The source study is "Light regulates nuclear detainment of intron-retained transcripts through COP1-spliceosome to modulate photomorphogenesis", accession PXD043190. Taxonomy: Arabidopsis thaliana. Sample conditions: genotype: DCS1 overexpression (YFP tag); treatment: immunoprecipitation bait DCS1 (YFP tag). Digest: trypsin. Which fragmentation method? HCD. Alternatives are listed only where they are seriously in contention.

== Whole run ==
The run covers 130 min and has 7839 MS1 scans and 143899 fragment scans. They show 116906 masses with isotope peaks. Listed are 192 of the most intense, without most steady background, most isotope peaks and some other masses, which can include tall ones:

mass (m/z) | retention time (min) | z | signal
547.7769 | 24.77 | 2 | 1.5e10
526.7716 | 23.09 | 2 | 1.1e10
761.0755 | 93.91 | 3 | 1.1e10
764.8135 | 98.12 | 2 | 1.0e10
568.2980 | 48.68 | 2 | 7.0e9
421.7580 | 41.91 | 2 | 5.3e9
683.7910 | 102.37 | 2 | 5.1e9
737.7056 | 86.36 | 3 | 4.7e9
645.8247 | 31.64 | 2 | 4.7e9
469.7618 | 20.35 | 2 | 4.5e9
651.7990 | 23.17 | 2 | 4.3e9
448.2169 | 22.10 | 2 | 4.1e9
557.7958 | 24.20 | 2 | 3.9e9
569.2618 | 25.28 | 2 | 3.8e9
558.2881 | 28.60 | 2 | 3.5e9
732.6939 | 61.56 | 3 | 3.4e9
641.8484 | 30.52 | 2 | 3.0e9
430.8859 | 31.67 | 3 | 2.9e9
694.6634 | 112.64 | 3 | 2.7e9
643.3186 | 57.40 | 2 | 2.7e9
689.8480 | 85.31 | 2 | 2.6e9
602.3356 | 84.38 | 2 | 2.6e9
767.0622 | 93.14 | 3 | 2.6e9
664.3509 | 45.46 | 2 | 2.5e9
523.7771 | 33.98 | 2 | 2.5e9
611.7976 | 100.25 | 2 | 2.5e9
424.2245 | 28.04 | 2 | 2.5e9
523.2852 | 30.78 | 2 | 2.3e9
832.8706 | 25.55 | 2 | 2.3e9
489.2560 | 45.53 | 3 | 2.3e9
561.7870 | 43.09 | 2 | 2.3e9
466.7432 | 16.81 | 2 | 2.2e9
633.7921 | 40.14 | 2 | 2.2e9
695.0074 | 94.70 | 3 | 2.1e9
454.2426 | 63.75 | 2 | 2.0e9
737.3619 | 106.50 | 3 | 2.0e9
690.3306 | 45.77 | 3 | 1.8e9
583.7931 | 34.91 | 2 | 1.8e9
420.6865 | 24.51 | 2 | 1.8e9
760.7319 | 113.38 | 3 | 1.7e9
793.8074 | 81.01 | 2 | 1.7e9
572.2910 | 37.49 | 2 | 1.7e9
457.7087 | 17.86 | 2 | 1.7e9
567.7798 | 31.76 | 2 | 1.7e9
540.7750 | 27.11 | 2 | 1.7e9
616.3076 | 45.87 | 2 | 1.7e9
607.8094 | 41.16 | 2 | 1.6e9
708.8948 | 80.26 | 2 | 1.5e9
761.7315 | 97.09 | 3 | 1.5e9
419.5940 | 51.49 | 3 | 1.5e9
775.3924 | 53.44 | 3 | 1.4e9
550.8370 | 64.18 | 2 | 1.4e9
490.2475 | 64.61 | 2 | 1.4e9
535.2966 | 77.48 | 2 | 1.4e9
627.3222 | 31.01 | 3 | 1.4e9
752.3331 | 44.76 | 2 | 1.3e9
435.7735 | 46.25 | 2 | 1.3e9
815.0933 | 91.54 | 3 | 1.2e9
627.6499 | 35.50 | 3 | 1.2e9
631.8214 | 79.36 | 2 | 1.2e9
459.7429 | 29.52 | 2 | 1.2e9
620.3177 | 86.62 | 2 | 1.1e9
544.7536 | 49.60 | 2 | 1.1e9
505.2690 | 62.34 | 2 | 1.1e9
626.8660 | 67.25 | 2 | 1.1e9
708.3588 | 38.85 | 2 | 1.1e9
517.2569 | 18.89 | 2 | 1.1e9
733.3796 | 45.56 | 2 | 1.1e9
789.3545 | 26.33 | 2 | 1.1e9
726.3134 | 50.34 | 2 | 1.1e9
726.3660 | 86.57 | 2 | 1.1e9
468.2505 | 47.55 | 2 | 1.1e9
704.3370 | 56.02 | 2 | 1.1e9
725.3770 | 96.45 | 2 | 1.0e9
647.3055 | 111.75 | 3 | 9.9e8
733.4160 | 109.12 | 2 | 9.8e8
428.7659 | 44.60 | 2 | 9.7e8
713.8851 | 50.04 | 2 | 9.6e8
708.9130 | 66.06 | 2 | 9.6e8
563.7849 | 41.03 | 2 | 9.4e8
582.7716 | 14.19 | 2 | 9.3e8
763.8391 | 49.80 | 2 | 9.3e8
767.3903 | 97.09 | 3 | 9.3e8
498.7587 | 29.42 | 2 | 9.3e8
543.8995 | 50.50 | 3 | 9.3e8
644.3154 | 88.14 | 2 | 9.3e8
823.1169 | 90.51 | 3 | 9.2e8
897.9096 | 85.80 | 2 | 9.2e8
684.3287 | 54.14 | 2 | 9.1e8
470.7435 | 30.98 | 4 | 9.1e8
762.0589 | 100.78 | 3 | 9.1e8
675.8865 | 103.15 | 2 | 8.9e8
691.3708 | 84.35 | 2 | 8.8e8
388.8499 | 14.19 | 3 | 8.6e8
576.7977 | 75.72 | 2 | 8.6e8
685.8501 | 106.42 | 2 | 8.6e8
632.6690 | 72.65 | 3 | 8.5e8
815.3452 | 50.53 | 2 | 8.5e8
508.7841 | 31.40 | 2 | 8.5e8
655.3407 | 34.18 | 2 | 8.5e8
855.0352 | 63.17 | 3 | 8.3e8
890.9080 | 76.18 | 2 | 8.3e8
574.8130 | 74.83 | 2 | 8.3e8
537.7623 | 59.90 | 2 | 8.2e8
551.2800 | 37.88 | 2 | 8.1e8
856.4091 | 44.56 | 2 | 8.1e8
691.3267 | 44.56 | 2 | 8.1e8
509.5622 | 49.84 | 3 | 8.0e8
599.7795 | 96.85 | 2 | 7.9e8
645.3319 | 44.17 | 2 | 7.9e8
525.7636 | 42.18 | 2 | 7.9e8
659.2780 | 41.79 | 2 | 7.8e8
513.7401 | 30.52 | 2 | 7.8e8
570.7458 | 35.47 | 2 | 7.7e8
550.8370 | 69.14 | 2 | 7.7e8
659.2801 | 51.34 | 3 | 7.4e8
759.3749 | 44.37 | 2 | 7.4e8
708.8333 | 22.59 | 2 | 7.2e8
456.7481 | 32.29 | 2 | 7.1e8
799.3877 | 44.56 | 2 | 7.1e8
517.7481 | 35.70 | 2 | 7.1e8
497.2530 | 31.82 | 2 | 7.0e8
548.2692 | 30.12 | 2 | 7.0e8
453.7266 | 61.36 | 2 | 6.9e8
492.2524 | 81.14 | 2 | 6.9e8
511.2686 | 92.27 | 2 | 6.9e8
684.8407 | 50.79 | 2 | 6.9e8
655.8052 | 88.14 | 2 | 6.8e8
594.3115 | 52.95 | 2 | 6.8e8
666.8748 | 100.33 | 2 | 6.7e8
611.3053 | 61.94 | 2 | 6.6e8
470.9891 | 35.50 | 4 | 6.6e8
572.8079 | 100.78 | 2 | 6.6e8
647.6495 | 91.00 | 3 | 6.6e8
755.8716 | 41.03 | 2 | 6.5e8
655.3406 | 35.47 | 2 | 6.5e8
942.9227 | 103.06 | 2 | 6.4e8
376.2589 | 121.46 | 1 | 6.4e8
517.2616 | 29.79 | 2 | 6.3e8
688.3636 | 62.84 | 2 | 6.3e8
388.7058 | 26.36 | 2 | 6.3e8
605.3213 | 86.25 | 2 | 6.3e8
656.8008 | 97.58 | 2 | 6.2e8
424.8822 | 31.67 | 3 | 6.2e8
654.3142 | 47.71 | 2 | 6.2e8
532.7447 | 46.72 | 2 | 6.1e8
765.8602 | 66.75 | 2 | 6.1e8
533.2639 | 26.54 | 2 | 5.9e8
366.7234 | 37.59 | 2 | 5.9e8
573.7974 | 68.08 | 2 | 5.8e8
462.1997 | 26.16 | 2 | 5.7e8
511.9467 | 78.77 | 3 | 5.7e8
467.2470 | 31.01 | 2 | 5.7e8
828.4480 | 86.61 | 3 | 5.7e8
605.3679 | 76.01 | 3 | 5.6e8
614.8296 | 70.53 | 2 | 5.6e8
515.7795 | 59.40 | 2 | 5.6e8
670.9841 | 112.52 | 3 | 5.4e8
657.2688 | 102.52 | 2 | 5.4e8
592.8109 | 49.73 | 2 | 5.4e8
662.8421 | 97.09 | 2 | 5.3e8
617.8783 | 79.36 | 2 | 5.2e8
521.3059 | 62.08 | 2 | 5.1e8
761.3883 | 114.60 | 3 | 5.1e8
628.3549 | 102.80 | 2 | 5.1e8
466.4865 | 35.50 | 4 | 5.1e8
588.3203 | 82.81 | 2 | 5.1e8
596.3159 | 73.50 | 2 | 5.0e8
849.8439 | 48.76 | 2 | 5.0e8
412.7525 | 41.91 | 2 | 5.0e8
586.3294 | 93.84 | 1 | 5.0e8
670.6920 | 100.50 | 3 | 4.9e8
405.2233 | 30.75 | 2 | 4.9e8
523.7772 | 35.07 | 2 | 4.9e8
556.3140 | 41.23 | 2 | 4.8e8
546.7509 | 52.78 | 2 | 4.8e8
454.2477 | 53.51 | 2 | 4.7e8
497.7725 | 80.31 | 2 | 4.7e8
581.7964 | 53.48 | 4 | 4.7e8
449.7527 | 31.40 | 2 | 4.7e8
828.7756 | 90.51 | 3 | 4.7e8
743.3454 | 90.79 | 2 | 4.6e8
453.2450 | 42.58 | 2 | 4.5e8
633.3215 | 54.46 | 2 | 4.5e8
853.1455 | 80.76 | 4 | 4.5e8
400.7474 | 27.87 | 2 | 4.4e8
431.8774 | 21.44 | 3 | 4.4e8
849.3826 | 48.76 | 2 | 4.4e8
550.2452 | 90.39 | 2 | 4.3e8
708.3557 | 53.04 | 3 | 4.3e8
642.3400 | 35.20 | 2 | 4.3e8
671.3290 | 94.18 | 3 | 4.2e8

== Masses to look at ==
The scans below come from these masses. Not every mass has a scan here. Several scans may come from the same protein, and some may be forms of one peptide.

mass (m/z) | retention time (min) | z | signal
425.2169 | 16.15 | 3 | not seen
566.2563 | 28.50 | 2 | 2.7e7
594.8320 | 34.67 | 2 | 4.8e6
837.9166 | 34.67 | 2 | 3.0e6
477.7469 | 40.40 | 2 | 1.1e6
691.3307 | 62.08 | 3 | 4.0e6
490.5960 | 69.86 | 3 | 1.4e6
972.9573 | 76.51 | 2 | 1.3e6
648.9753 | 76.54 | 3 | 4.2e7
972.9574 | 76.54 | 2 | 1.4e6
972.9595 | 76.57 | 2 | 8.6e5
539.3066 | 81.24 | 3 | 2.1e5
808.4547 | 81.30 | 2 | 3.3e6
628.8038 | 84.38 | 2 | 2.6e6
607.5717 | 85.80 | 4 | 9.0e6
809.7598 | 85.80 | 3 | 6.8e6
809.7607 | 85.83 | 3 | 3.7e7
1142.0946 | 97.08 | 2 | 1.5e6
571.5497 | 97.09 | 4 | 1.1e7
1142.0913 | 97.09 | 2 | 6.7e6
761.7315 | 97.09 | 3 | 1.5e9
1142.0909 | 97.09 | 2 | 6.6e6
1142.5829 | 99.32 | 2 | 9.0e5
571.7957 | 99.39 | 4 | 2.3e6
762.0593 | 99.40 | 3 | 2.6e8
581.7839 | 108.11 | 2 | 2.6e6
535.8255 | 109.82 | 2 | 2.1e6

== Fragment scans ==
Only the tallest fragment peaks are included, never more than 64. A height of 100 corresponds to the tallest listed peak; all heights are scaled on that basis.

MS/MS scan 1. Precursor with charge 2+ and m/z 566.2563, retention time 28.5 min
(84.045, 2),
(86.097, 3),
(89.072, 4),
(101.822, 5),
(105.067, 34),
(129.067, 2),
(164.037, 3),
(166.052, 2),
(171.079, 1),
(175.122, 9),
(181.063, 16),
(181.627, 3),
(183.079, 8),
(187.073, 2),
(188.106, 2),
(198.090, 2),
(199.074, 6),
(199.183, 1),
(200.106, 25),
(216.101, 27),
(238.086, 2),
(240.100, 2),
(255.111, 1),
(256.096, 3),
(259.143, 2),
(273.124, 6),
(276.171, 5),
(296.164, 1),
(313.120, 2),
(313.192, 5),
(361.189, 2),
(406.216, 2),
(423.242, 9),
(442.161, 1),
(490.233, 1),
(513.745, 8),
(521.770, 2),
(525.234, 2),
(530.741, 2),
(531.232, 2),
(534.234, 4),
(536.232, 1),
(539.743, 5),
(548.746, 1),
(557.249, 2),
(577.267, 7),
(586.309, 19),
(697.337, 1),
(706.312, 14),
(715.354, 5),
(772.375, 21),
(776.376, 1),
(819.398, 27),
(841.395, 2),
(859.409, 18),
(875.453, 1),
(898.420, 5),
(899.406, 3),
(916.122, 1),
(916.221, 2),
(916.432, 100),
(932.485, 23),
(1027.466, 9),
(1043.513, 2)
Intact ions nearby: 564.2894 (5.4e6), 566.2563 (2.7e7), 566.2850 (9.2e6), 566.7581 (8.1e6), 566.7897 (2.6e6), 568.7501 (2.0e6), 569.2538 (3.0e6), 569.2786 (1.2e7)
Proposed sequence: SQGSGEYFTR
Reliability: 0.99
Alternatives: none
What each peak is:
| m/z | ion |
|---|---|
| 175.122 | y1 |
| 276.171 | y2 |
| 423.242 | y3 |
| 586.309 | y4 |
| 715.354 | y5 |
| 772.375 | y6 |
| 859.409 | y7 |
| 916.432 | y8 |
| 216.101 | b2 |
| 273.124 | b3 |
| 259.143 | y2-NH3 |
| 406.216 | y3-NH3 |
| 697.337 | y5-H2O |
| 841.395 | y7-H2O |
| 898.420 | y8-H2O |
| 899.406 | y8-NH3 |
| 1027.466 | y9-NH3 |
| 513.745 | y9-H2O²⁺ |
| 198.090 | b2-H2O |
| 199.074 | b2-NH3 |
| 255.111 | b3-H2O |
| 256.096 | b3-NH3 |
| 188.106 | a2 |
| 187.073 | int(GE) |
| 84.045 | immonium E-H2O |

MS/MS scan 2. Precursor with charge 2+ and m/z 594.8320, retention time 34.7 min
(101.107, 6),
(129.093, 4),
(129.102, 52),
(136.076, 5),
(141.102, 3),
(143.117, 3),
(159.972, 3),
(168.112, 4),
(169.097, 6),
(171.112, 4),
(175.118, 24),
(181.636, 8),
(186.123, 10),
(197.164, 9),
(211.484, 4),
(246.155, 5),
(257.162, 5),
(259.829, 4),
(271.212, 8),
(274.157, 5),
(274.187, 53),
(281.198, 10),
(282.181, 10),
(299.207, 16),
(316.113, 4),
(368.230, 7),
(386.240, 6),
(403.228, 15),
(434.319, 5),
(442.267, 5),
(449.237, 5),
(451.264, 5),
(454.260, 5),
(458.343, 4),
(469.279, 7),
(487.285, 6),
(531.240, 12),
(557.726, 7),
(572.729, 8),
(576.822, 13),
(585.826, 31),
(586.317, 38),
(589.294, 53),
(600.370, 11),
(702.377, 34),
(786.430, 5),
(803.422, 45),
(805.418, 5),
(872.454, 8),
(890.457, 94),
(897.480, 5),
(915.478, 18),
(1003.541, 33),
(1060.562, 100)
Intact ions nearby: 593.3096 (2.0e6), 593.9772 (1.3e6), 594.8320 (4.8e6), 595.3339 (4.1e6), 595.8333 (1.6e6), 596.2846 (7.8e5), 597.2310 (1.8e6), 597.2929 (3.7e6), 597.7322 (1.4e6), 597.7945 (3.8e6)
Proposed sequence: KGLSTIGEEVR
Reliability: 0.99
Alternatives: none
What each peak is:
| m/z | ion |
|---|---|
| 175.118 | y1 |
| 274.187 | y2 |
| 403.228 | y3 |
| 589.294 | y5 |
| 702.377 | y6 |
| 803.422 | y7 |
| 890.457 | y8 |
| 1003.541 | y9 |
| 1060.562 | y10 |
| 186.123 | b2 |
| 299.207 | b3 |
| 386.240 | b4 |
| 487.285 | b5 |
| 600.370 | b6 |
| 786.430 | b8 |
| 915.478 | b9 |
| 257.162 | y2-NH3 |
| 872.454 | y8-H2O |
| 168.112 | b2-H2O |
| 169.097 | b2-NH3 |
| 281.198 | b3-H2O |
| 282.181 | b3-NH3 |
| 368.230 | b4-H2O |
| 469.279 | b5-H2O |
| 449.237 | b9-H2O²⁺ |
| 101.107 | a1 |
| 271.212 | a3 |
| 585.826 | precursor-H2O²⁺ |
| 586.317 | precursor-NH3²⁺ |
| 143.117 | int(GL-CO) |
| 171.112 | int(GL) |
| 316.113 | int(GEE) |

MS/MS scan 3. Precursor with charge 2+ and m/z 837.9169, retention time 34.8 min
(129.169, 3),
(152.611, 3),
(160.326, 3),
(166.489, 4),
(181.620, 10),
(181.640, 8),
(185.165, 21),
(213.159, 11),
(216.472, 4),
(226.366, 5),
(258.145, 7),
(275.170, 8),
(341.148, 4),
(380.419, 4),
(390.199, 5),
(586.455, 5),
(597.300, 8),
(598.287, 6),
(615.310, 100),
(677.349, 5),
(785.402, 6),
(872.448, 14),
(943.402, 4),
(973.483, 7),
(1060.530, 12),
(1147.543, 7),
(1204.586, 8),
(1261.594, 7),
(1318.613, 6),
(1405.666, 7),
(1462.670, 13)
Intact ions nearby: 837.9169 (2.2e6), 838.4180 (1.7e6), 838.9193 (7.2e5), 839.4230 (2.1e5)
Proposed sequence: VLGSGGGSSTSGLPQDQK
Reliability: 0.99
Alternatives: none
What each peak is:
| m/z | ion |
|---|---|
| 275.170 | y2 |
| 390.199 | y3 |
| 785.402 | y7 |
| 872.448 | y8 |
| 973.483 | y9 |
| 1147.543 | y11 |
| 1204.586 | y12 |
| 1261.594 | y13 |
| 1318.613 | y14 |
| 1405.666 | y15 |
| 1462.670 | y16 |
| 213.159 | b2 |
| 615.310 | b8 |
| 1060.530 | b13 |
| 258.145 | y2-NH3 |
| 598.287 | y5-NH3 |
| 597.300 | b8-H2O |
| 185.165 | a2 |
| 341.148 | int(PQD) |

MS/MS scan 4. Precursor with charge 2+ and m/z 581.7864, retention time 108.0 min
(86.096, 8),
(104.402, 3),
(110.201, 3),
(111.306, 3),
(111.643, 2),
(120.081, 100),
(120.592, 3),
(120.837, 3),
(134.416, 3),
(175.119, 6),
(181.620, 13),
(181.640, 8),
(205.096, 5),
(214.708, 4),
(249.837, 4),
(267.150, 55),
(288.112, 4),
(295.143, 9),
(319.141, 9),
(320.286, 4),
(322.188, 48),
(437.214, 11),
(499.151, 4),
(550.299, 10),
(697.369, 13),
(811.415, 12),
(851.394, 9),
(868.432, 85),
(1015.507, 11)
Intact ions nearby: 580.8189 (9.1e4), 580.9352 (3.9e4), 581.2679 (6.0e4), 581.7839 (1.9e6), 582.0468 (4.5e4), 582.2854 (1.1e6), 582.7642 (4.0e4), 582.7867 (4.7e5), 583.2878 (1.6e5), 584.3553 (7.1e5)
Proposed sequence: FFGNFLDFR
Reliability: 0.99
Alternatives: none
What each peak is:
| m/z | ion |
|---|---|
| 175.119 | y1 |
| 322.188 | y2 |
| 437.214 | y3 |
| 550.299 | y4 |
| 697.369 | y5 |
| 811.415 | y6 |
| 868.432 | y7 |
| 1015.507 | y8 |
| 295.143 | b2 |
| 267.150 | a2 |
| 205.096 | int(FG) |
| 319.141 | int(FGN) |
| 86.096 | immonium L/I |
| 120.081 | immonium F |

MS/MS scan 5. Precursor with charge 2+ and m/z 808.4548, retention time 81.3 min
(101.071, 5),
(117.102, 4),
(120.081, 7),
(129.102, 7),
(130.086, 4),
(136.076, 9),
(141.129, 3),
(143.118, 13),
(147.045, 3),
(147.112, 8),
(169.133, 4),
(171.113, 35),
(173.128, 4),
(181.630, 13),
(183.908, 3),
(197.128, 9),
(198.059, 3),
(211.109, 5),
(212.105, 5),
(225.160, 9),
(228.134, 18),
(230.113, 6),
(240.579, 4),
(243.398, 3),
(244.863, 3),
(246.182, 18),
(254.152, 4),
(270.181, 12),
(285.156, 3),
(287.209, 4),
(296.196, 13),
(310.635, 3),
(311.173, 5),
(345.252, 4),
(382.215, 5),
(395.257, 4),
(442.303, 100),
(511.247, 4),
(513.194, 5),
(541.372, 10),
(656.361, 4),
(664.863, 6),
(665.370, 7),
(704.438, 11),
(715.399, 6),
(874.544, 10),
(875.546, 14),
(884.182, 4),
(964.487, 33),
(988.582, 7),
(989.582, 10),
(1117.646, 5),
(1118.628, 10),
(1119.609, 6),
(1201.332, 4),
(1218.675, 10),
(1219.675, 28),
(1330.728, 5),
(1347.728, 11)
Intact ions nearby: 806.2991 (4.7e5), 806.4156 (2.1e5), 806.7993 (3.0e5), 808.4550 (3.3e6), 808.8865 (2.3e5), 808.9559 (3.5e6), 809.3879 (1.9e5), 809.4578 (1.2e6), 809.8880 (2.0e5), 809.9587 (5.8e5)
Proposed sequence: VAVQTENGLYVPVVK
Reliability: 0.99
Alternatives: none
What each peak is:
| m/z | ion |
|---|---|
| 147.112 | y1 |
| 246.182 | y2 |
| 345.252 | y3 |
| 442.303 | y4 |
| 541.372 | y5 |
| 704.438 | y6 |
| 874.544 | y8 |
| 988.582 | y9 |
| 1218.675 | y11 |
| 171.113 | b2 |
| 270.181 | b3 |
| 129.102 | y1-H2O |
| 130.086 | y1-NH3 |
| 664.863 | y12-H2O²⁺ |
| 143.118 | a2 |
| 169.133 | int(VP-CO) |
| 197.128 | int(VP) |
| 212.105 | int(QT-H2O) |
| 228.134 | int(VQ) |
| 230.113 | int(QT) |
| 285.156 | int(NGL) |
| 296.196 | int(VPV) |
| 101.071 | immonium Q |
| 136.076 | immonium Y |
| 665.370 | y12-H2O²⁺ isotope |

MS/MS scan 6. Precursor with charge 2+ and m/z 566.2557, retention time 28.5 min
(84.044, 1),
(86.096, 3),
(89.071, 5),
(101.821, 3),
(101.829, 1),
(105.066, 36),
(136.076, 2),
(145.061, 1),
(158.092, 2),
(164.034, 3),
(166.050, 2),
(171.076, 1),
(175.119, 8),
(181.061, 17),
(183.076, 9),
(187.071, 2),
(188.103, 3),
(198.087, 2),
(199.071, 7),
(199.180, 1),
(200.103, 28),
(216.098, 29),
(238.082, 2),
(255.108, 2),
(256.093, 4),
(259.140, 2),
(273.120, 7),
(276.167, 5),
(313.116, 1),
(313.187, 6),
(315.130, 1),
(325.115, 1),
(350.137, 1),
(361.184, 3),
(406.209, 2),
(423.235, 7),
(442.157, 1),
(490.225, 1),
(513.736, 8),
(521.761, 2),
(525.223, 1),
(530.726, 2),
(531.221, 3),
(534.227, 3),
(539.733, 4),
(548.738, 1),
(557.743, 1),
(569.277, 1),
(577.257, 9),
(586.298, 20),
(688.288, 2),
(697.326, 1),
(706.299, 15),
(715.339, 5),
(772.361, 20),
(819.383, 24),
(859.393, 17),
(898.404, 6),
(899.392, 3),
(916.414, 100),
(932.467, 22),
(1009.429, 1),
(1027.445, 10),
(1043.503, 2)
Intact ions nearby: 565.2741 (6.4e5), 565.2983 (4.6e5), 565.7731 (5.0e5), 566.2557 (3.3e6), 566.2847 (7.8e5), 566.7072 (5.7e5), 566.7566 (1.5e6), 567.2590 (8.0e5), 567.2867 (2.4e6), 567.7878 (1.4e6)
Same precursor as scan 1 and at about the same time. Recurring here: scan 1's y1, y2, y3, y4, y5, y6, y7 and y8.
Proposed sequence: SQGSGEYFTR
Reliability: 0.99
Alternatives: none
What each peak is:
| m/z | ion |
|---|---|
| 175.119 | y1 |
| 276.167 | y2 |
| 423.235 | y3 |
| 586.298 | y4 |
| 715.339 | y5 |
| 772.361 | y6 |
| 859.393 | y7 |
| 916.414 | y8 |
| 216.098 | b2 |
| 273.120 | b3 |
| 158.092 | y1-NH3 |
| 259.140 | y2-NH3 |
| 406.209 | y3-NH3 |
| 569.277 | y4-NH3 |
| 697.326 | y5-H2O |
| 898.404 | y8-H2O |
| 899.392 | y8-NH3 |
| 1027.445 | y9-NH3 |
| 513.736 | y9-H2O²⁺ |
| 198.087 | b2-H2O |
| 199.071 | b2-NH3 |
| 255.108 | b3-H2O |
| 256.093 | b3-NH3 |
| 188.103 | a2 |
| 557.743 | precursor-NH3²⁺ |
| 145.061 | int(GS) |
| 187.071 | int(GE) |
| 350.137 | int(GEY) |
| 84.044 | immonium E-H2O |
| 136.076 | immonium Y |

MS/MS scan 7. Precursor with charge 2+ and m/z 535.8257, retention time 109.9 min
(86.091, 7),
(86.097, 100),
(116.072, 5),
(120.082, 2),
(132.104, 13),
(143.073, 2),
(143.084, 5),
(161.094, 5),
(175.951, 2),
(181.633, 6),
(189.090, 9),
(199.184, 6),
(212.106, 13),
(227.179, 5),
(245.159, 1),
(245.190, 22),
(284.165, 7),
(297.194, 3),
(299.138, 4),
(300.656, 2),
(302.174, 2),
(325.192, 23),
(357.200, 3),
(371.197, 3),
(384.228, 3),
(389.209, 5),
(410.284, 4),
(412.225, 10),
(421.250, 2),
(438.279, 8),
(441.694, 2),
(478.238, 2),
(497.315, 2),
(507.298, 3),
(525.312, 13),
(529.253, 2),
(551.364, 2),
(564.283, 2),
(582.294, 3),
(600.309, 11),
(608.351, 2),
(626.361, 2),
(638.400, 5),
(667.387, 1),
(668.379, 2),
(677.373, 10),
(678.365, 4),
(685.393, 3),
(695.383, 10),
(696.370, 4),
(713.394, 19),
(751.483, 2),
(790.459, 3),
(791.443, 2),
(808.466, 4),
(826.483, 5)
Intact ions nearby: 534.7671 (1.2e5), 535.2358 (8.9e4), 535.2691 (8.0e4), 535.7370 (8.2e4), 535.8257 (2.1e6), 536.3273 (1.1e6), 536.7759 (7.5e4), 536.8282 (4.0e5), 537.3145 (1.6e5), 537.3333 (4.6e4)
Proposed sequence: STLSPNIIIL
Reliability: 0.99
Alternatives: none
What each peak is:
| m/z | ion |
|---|---|
| 132.104 | y1 |
| 245.190 | y2 |
| 189.090 | b2 |
| 302.174 | b3 |
| 389.209 | b4 |
| 600.309 | b6 |
| 713.394 | b7 |
| 826.483 | b8 |
| 227.179 | y2-H2O |
| 751.483 | y7-H2O |
| 284.165 | b3-H2O |
| 371.197 | b4-H2O |
| 582.294 | b6-H2O |
| 695.383 | b7-H2O |
| 696.370 | b7-NH3 |
| 808.466 | b8-H2O |
| 161.094 | a2 |
| 212.106 | int(PN) |
| 299.138 | int(SPN) |
| 325.192 | int(PNI) |
| 412.225 | int(LSPN) |
| 438.279 | int(PNII) |
| 551.364 | int(PNIII) |
| 86.097 | immonium L/I |

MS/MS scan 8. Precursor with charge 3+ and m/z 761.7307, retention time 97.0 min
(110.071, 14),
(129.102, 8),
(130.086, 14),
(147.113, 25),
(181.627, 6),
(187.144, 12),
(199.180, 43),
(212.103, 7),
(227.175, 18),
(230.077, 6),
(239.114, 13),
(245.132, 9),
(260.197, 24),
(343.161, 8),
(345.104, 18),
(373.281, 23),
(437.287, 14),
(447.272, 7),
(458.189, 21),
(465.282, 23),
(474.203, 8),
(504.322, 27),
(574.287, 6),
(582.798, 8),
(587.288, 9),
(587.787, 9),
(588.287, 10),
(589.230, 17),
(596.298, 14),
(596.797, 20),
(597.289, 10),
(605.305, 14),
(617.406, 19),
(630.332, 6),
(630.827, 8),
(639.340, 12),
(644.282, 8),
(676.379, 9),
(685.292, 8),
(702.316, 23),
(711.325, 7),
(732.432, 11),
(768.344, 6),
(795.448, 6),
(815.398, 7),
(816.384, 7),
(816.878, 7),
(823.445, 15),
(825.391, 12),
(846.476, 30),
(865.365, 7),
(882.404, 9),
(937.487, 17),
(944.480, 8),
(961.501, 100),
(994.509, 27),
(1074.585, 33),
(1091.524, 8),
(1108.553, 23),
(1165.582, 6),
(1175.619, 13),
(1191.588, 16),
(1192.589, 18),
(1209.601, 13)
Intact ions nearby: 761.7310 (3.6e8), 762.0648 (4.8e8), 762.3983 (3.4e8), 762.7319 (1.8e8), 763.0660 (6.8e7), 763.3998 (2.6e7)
Proposed sequence: IITHPNFNGNTLDNDIMLIK
Reliability: 0.99
Alternatives: none
What each peak is:
| m/z | ion |
|---|---|
| 147.113 | y1 |
| 260.197 | y2 |
| 373.281 | y3 |
| 187.144 | y3²⁺ |
| 504.322 | y4 |
| 617.406 | y5 |
| 732.432 | y6 |
| 846.476 | y7 |
| 961.501 | y8 |
| 1074.585 | y9 |
| 227.175 | b2 |
| 465.282 | b4 |
| 676.379 | b6 |
| 823.445 | b7 |
| 937.487 | b8 |
| 994.509 | b9 |
| 1108.553 | b10 |
| 1209.601 | b11 |
| 605.305 | b11²⁺ |
| 129.102 | y1-H2O |
| 130.086 | y1-NH3 |
| 944.480 | y8-NH3 |
| 447.272 | b4-H2O |
| 1091.524 | b10-NH3 |
| 1191.588 | b11-H2O |
| 596.298 | b11-H2O²⁺ |
| 199.180 | a2 |
| 437.287 | a4 |
| 795.448 | a7 |
| 212.103 | int(PN) |
| 230.077 | int(DN) |
| 239.114 | int(TH) |
| 245.132 | int(IM) |
| 343.161 | int(LDN) |
| 345.104 | int(DND) |
| 458.189 | int(LDND) |
| 474.203 | int(NDIM) |
| 644.282 | int(PNFNGN) |
| 110.071 | immonium H |
| 596.797 | b11-H2O²⁺ isotope |
| 1192.589 | b11-H2O isotope |

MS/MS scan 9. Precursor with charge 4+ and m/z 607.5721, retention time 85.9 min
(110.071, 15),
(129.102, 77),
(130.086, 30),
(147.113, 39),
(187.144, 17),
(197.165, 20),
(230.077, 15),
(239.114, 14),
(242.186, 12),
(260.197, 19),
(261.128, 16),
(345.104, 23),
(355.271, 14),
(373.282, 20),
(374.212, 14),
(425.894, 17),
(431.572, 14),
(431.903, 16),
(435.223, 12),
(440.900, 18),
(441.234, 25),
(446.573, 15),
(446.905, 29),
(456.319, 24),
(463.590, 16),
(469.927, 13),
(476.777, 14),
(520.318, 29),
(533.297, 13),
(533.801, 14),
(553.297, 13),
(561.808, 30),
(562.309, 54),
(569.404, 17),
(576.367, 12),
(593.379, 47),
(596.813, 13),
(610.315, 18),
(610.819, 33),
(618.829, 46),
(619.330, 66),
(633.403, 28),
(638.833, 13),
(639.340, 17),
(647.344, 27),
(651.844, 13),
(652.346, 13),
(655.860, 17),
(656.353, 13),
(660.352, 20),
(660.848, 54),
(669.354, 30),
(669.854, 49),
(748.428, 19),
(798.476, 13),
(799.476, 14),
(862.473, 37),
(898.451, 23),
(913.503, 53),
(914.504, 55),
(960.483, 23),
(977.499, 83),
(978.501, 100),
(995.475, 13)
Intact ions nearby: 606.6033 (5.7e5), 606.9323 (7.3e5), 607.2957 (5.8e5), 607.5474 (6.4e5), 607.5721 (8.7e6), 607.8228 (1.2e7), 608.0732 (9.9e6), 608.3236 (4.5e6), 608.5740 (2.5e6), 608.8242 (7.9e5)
Relative to scan 8, the neutral mass is about 144.09 Da heavier. Shared peaks include that scan's y1, y2, y3 and y3²⁺.
Proposed sequence: KIITHPNFNGNTLDNDIM[+15.9949]LIK
Reliability: 0.99
Alternatives: none
What each peak is:
| m/z | ion |
|---|---|
| 147.113 | y1 |
| 260.197 | y2 |
| 373.282 | y3 |
| 187.144 | y3²⁺ |
| 520.318 | y4 |
| 633.403 | y5 |
| 748.428 | y6 |
| 862.473 | y7 |
| 977.499 | y8 |
| 242.186 | b2 |
| 355.271 | b3 |
| 456.319 | b4 |
| 593.379 | b5 |
| 533.297 | b9²⁺ |
| 561.808 | b10²⁺ |
| 618.829 | b11²⁺ |
| 669.354 | b12²⁺ |
| 446.573 | b12³⁺ |
| 129.102 | y1-H2O |
| 130.086 | y1-NH3 |
| 569.404 | y5-CH4SO |
| 798.476 | y7-CH4SO |
| 913.503 | y8-CH4SO |
| 553.297 | b10-NH3²⁺ |
| 610.315 | b11-NH3²⁺ |
| 660.352 | b12-H2O²⁺ |
| 230.077 | int(DN) |
| 239.114 | int(TH) |
| 261.128 | int(IM[+15.9949]) |
| 345.104 | int(DND) |
| 374.212 | int(IM[+15.9949]L) |
| 110.071 | immonium H |
| 533.801 | b9²⁺ isotope |
| 619.330 | b11²⁺ isotope |
| 914.504 | y8-CH4SO isotope |
| 978.501 | y8 isotope |

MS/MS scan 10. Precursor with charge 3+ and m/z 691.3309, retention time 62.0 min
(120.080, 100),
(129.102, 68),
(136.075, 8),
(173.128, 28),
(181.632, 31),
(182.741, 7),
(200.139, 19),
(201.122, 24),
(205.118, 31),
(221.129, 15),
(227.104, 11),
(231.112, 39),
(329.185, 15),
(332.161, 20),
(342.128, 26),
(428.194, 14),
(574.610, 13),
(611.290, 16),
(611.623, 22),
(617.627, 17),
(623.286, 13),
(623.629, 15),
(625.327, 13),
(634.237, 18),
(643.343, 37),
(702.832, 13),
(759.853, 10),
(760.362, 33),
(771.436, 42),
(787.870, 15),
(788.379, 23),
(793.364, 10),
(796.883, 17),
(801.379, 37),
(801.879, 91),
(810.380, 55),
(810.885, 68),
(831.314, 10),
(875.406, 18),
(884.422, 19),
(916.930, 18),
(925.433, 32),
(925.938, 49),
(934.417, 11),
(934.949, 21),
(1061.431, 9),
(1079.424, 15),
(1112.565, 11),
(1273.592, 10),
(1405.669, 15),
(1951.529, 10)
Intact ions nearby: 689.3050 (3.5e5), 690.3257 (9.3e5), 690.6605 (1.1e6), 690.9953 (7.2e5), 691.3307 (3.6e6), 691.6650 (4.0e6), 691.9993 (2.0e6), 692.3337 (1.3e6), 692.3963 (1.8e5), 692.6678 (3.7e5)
Proposed sequence: AKENSLKPEDYEGGTFTVS
Reliability: 0.99
Alternatives: none
What each peak is:
| m/z | ion |
|---|---|
| 205.118 | y2 |
| 200.139 | b2 |
| 329.185 | b3 |
| 643.343 | b6 |
| 771.436 | b7 |
| 1112.565 | b10 |
| 702.832 | b12²⁺ |
| 759.853 | b14²⁺ |
| 810.380 | b15²⁺ |
| 625.327 | b6-H2O |
| 801.379 | b15-H2O²⁺ |
| 801.879 | b15-NH3²⁺ |
| 875.406 | b16-NH3²⁺ |
| 925.433 | b17-H2O²⁺ |
| 925.938 | b17-NH3²⁺ |
| 173.128 | int(SL-CO) |
| 201.122 | int(SL) |
| 227.104 | int(PE) |
| 342.128 | int(PED) |
| 634.237 | int(PEDYE) |
| 120.080 | immonium F |
| 136.075 | immonium Y |
| 810.885 | b15²⁺ isotope |

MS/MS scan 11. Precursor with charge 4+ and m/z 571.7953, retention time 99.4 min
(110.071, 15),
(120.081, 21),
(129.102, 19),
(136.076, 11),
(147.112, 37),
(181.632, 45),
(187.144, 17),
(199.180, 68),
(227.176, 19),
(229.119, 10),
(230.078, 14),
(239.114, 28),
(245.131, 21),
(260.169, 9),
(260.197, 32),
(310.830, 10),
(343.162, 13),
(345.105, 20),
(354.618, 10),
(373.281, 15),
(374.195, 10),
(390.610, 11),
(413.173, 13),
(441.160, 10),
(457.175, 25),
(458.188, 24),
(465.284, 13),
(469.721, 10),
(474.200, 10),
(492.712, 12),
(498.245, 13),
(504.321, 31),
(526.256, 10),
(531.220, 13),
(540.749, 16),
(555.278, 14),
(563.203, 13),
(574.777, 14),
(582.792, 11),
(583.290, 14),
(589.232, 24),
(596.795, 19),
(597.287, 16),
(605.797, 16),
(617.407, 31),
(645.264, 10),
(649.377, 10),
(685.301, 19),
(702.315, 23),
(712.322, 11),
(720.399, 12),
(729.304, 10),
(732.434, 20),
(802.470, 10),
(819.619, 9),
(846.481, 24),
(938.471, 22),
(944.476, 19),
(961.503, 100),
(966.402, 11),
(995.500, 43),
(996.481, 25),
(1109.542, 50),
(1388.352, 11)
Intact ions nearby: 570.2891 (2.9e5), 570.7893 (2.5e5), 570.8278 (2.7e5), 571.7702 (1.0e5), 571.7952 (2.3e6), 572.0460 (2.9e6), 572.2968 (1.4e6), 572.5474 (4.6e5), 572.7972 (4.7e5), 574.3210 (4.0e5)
Against scan 8, the neutral mass is about 0.98 Da heavier. Recurring here: that scan's y2, y3, y3²⁺, y4, y5, y6, y7 and y8. Moved by the same mass, divided by the ion's charge: scan 8's b8 to 938.471, b9 to 995.500, b10 to 1109.542, b11²⁺ to 605.797.
Proposed sequence: IITHPNFN[+0.9840]GNTLDNDIMLIK
Reliability: 0.85
Alternatives: IITHPN[+0.9840]FNGNTLDNDIMLIK (confidence 0.15)
What each peak is for the first candidate:
| m/z | ion |
|---|---|
| 147.112 | y1 |
| 260.197 | y2 |
| 373.281 | y3 |
| 187.144 | y3²⁺ |
| 504.321 | y4 |
| 617.407 | y5 |
| 732.434 | y6 |
| 846.481 | y7 |
| 961.503 | y8 |
| 227.176 | b2 |
| 465.284 | b4 |
| 938.471 | b8 |
| 995.500 | b9 |
| 498.245 | b9²⁺ |
| 1109.542 | b10 |
| 555.278 | b10²⁺ |
| 605.797 | b11²⁺ |
| 129.102 | y1-H2O |
| 944.476 | y8-NH3 |
| 596.795 | b11-H2O²⁺ |
| 597.287 | b11-NH3²⁺ |
| 199.180 | a2 |
| 229.119 | int(LD) |
| 230.078 | int(DN) |
| 239.114 | int(TH) |
| 245.131 | int(IM) |
| 343.162 | int(LDN) |
| 345.105 | int(DND) |
| 458.188 | int(LDND) |
| 474.200 | int(PNFN[+0.9840]) |
| 531.220 | int(PNFN[+0.9840]G) |
| 645.264 | int(PNFN[+0.9840]GN) |
| 110.071 | immonium H |
| 120.081 | immonium F |

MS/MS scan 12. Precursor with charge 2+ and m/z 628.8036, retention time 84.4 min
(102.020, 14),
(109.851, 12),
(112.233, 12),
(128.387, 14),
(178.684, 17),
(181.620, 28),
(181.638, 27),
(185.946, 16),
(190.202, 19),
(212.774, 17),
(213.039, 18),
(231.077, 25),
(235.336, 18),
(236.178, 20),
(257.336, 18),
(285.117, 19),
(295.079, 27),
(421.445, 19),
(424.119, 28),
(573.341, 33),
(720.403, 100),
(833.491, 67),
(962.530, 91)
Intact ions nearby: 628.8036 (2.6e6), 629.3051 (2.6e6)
Proposed sequence: M[+15.9949]M[+15.9949]ELFEGLVR
Reliability: 0.90
Alternatives: none
What each peak is:
| m/z | ion |
|---|---|
| 573.341 | y5 |
| 720.403 | y6 |
| 833.491 | y7 |
| 962.530 | y8 |
| 295.079 | b2 |
| 424.119 | b3 |

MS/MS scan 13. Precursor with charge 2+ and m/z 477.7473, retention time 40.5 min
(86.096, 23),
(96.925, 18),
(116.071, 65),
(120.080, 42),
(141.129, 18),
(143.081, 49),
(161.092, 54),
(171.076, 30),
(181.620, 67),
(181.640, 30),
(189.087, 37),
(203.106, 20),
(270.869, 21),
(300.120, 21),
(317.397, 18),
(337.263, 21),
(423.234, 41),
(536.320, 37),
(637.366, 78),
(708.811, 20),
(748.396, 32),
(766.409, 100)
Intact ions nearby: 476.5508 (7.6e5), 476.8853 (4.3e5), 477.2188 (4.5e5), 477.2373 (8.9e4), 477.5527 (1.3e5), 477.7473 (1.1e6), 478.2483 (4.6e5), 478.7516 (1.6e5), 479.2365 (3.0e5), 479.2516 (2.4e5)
Proposed sequence: STETLTFR
Reliability: 0.99
Alternatives: none
What each peak is:
| m/z | ion |
|---|---|
| 423.234 | y3 |
| 536.320 | y4 |
| 637.366 | y5 |
| 766.409 | y6 |
| 189.087 | b2 |
| 748.396 | y6-H2O |
| 171.076 | b2-H2O |
| 300.120 | b3-H2O |
| 161.092 | a2 |
| 86.096 | immonium L/I |
| 120.080 | immonium F |

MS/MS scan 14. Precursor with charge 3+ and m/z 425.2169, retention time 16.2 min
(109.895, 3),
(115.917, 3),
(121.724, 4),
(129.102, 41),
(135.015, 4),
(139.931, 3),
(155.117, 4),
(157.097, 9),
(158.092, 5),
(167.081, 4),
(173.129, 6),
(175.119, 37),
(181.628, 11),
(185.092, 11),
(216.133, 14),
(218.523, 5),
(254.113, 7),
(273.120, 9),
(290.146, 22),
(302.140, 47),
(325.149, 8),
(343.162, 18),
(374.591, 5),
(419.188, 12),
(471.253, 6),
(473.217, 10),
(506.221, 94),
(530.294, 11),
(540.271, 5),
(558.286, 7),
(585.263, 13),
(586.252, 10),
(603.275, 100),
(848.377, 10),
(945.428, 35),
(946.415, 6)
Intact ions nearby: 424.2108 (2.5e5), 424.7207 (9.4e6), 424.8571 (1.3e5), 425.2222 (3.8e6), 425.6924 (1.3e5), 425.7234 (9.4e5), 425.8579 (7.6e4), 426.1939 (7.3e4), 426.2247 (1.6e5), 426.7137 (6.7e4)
Proposed sequence: ISKPSSAPSEDR
Reliability: 0.99
Alternatives: none
What each peak is:
| m/z | ion |
|---|---|
| 175.119 | y1 |
| 290.146 | y2 |
| 419.188 | y3 |
| 506.221 | y4 |
| 603.275 | y5 |
| 302.140 | y5²⁺ |
| 848.377 | y8 |
| 945.428 | y9 |
| 473.217 | y9²⁺ |
| 158.092 | y1-NH3 |
| 273.120 | y2-NH3 |
| 585.263 | y5-H2O |
| 586.252 | y5-NH3 |
| 173.129 | a2 |
| 157.097 | int(PS-CO) |
| 167.081 | int(PS-H2O) |
| 185.092 | int(PS) |
| 216.133 | int(SK) |
| 343.162 | int(PSSA) |

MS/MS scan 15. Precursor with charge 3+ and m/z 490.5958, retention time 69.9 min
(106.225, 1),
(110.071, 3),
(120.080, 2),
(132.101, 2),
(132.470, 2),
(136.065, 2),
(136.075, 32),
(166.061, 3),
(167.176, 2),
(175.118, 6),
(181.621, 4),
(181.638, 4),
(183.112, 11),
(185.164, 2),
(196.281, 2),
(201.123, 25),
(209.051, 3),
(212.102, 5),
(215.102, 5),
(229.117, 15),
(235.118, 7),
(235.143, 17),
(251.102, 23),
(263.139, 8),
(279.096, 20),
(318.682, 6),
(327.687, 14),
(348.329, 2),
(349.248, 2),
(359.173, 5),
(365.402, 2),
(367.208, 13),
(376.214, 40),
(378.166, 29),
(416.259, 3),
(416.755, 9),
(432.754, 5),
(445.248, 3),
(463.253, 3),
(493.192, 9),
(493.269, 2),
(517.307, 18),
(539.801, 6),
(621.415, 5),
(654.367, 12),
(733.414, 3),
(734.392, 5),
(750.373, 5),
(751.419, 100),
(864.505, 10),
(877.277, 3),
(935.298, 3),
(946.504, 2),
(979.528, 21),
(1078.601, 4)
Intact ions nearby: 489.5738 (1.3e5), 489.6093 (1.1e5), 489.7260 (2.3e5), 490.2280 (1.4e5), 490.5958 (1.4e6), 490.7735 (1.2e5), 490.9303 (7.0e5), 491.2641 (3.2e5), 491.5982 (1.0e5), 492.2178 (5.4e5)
Proposed sequence: LDYVDIPHTQIR
Reliability: 0.99
Alternatives: none
What each peak is:
| m/z | ion |
|---|---|
| 175.118 | y1 |
| 416.259 | y3 |
| 517.307 | y4 |
| 654.367 | y5 |
| 327.687 | y5²⁺ |
| 751.419 | y6 |
| 376.214 | y6²⁺ |
| 864.505 | y7 |
| 432.754 | y7²⁺ |
| 979.528 | y8 |
| 1078.601 | y9 |
| 539.801 | y9²⁺ |
| 229.117 | b2 |
| 318.682 | y5-H2O²⁺ |
| 733.414 | y6-H2O |
| 734.392 | y6-NH3 |
| 367.208 | y6-H2O²⁺ |
| 201.123 | a2 |
| 215.102 | int(VD) |
| 235.118 | int(PH) |
| 235.143 | int(YV-CO) |
| 251.102 | int(DY-CO) |
| 263.139 | int(YV) |
| 279.096 | int(DY) |
| 378.166 | int(DYV) |
| 493.192 | int(DYVD) |
| 110.071 | immonium H |
| 136.075 | immonium Y |

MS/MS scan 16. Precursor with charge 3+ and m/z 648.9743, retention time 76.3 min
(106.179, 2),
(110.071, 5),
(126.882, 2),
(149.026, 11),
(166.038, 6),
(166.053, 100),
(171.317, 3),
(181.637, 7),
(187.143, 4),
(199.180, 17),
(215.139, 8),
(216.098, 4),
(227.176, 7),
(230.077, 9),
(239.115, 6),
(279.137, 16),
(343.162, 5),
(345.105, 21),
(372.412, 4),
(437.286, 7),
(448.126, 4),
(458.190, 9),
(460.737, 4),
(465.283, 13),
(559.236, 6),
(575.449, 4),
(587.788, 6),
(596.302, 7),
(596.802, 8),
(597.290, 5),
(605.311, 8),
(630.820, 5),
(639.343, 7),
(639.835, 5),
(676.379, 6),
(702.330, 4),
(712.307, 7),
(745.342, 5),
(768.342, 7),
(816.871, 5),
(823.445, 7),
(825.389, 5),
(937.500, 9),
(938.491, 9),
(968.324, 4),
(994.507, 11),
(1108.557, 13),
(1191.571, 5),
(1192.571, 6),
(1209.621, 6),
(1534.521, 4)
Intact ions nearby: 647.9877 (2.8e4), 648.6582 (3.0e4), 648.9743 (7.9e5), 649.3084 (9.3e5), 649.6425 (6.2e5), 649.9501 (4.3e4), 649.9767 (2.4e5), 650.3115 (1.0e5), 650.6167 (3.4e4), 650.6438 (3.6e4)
Compared with scan 8, this peptide measures about 338.27 Da lighter. The peaks in common include that scan's b4, b6, b7, b8, b9, b10, b11 and b11²⁺. Shifted by that mass: scan 8's y4 to 166.053 (y1 here), y5 to 279.137 (y2 here).
Proposed sequence: IITHPNFNGNTLDNDIM[+15.9949]
Reliability: 0.99
Alternatives: none
What each peak is:
| m/z | ion |
|---|---|
| 166.053 | y1 |
| 279.137 | y2 |
| 227.176 | b2 |
| 465.283 | b4 |
| 676.379 | b6 |
| 823.445 | b7 |
| 937.500 | b8 |
| 994.507 | b9 |
| 1108.557 | b10 |
| 1209.621 | b11 |
| 605.311 | b11²⁺ |
| 215.139 | y2-CH4SO |
| 559.236 | y5-CH4SO |
| 460.737 | b8-NH3²⁺ |
| 1191.571 | b11-H2O |
| 1192.571 | b11-NH3 |
| 596.302 | b11-H2O²⁺ |
| 596.802 | b11-NH3²⁺ |
| 825.389 | b15-NH3²⁺ |
| 199.180 | a2 |
| 437.286 | a4 |
| 216.098 | int(NT) |
| 230.077 | int(DN) |
| 239.115 | int(TH) |
| 343.162 | int(LDN) |
| 345.105 | int(DND) |
| 458.190 | int(LDND) |
| 110.071 | immonium H |

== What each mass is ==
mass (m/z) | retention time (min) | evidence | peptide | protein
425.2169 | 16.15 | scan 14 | ISKPSSAPSEDR | At3g13930
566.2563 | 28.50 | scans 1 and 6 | SQGSGEYFTR | APF2
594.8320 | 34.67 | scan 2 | KGLSTIGEEVR | At3g13930 (or a close relative)
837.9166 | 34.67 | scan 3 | VLGSGGGSSTSGLPQDQK | GTL1
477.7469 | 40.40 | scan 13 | STETLTFR | APF2
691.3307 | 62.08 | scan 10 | AKENSLKPEDYEGGTFTVS | At3g13930 (or a close relative)
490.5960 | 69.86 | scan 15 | LDYVDIPHTQIR | At3g13930
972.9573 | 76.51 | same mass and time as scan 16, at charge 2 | IITHPNFNGNTLDNDIM[+15.9949] | Trypsin (P00761) of Sus scrofa, a contaminant
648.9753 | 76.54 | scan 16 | IITHPNFNGNTLDNDIM[+15.9949] | Trypsin (P00761) of Sus scrofa, a contaminant
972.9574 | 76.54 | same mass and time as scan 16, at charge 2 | IITHPNFNGNTLDNDIM[+15.9949] | Trypsin (P00761) of Sus scrofa, a contaminant
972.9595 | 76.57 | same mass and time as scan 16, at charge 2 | IITHPNFNGNTLDNDIM[+15.9949] | Trypsin (P00761) of Sus scrofa, a contaminant
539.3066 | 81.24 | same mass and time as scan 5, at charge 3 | VAVQTENGLYVPVVK | At3g13930 (or a close relative)
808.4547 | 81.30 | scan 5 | VAVQTENGLYVPVVK | At3g13930 (or a close relative)
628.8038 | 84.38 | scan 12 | M[+15.9949]M[+15.9949]ELFEGLVR | GTL1
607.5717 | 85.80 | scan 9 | KIITHPNFNGNTLDNDIM[+15.9949]LIK | Trypsin (P00761) of Sus scrofa, a contaminant
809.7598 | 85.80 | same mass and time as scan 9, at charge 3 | KIITHPNFNGNTLDNDIM[+15.9949]LIK | Trypsin (P00761) of Sus scrofa, a contaminant
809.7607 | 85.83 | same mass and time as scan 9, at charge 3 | KIITHPNFNGNTLDNDIM[+15.9949]LIK | Trypsin (P00761) of Sus scrofa, a contaminant
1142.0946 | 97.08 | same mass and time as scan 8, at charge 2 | IITHPNFNGNTLDNDIMLIK | Trypsin (P00761) of Sus scrofa, a contaminant
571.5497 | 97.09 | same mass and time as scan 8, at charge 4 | IITHPNFNGNTLDNDIMLIK | Trypsin (P00761) of Sus scrofa, a contaminant
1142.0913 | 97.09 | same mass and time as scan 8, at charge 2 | IITHPNFNGNTLDNDIMLIK | Trypsin (P00761) of Sus scrofa, a contaminant
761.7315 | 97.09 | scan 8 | IITHPNFNGNTLDNDIMLIK | Trypsin (P00761) of Sus scrofa, a contaminant
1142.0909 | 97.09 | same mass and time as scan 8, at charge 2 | IITHPNFNGNTLDNDIMLIK | Trypsin (P00761) of Sus scrofa, a contaminant
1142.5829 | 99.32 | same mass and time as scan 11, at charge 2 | IITHPNFN[+0.9840]GNTLDNDIMLIK (site uncertain) | Trypsin (P00761) of Sus scrofa, a contaminant
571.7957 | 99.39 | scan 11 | IITHPNFN[+0.9840]GNTLDNDIMLIK (site uncertain) | Trypsin (P00761) of Sus scrofa, a contaminant
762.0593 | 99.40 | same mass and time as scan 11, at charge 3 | IITHPNFN[+0.9840]GNTLDNDIMLIK (site uncertain) | Trypsin (P00761) of Sus scrofa, a contaminant
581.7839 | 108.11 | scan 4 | FFGNFLDFR | Hydrophobic seed protein domain-containing protein (A0A5S9XUT2)
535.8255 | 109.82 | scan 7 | STLSPNIIIL | Hydrophobic seed protein domain-containing protein (A0A5S9XUT2)

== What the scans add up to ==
- Scans 1, 6 and 13: 2 peptides of Aspartyl protease family protein 2 (APF2, Q9LNJ3). These scans cover residues 136-145 and 234-241 of its 485 residues.
- Scans 2, 5, 10, 14 and 15: 5 peptides of Dihydrolipoyllysine-residue acetyltransferase component 2 of pyruvate dehydrogenase complex, mitochondrial (At3g13930, Q8RWN9). These scans cover residues 235-246, 307-318, 404-418, 423-433 and 439-457 of its 539 residues. 3 of the peptides could also come from a close relative.
- Scans 3 and 12: 2 peptides of Trihelix transcription factor GTL1 (GTL1, Q9C882). These scans cover residues 266-275 and 526-543 of its 587 residues.
- Scans 4 and 7: 2 peptides of Hydrophobic seed protein domain-containing protein (C24_LOCUS18868, A0A5S9XUT2). These scans cover residues 601-609 and 639-648 of its 663 residues.
- Scans 8, 9, 11 and 16: 3 peptides of Trypsin (P00761, Sus scrofa), a common contaminant. These scans cover residues 77-97 of its 231 residues.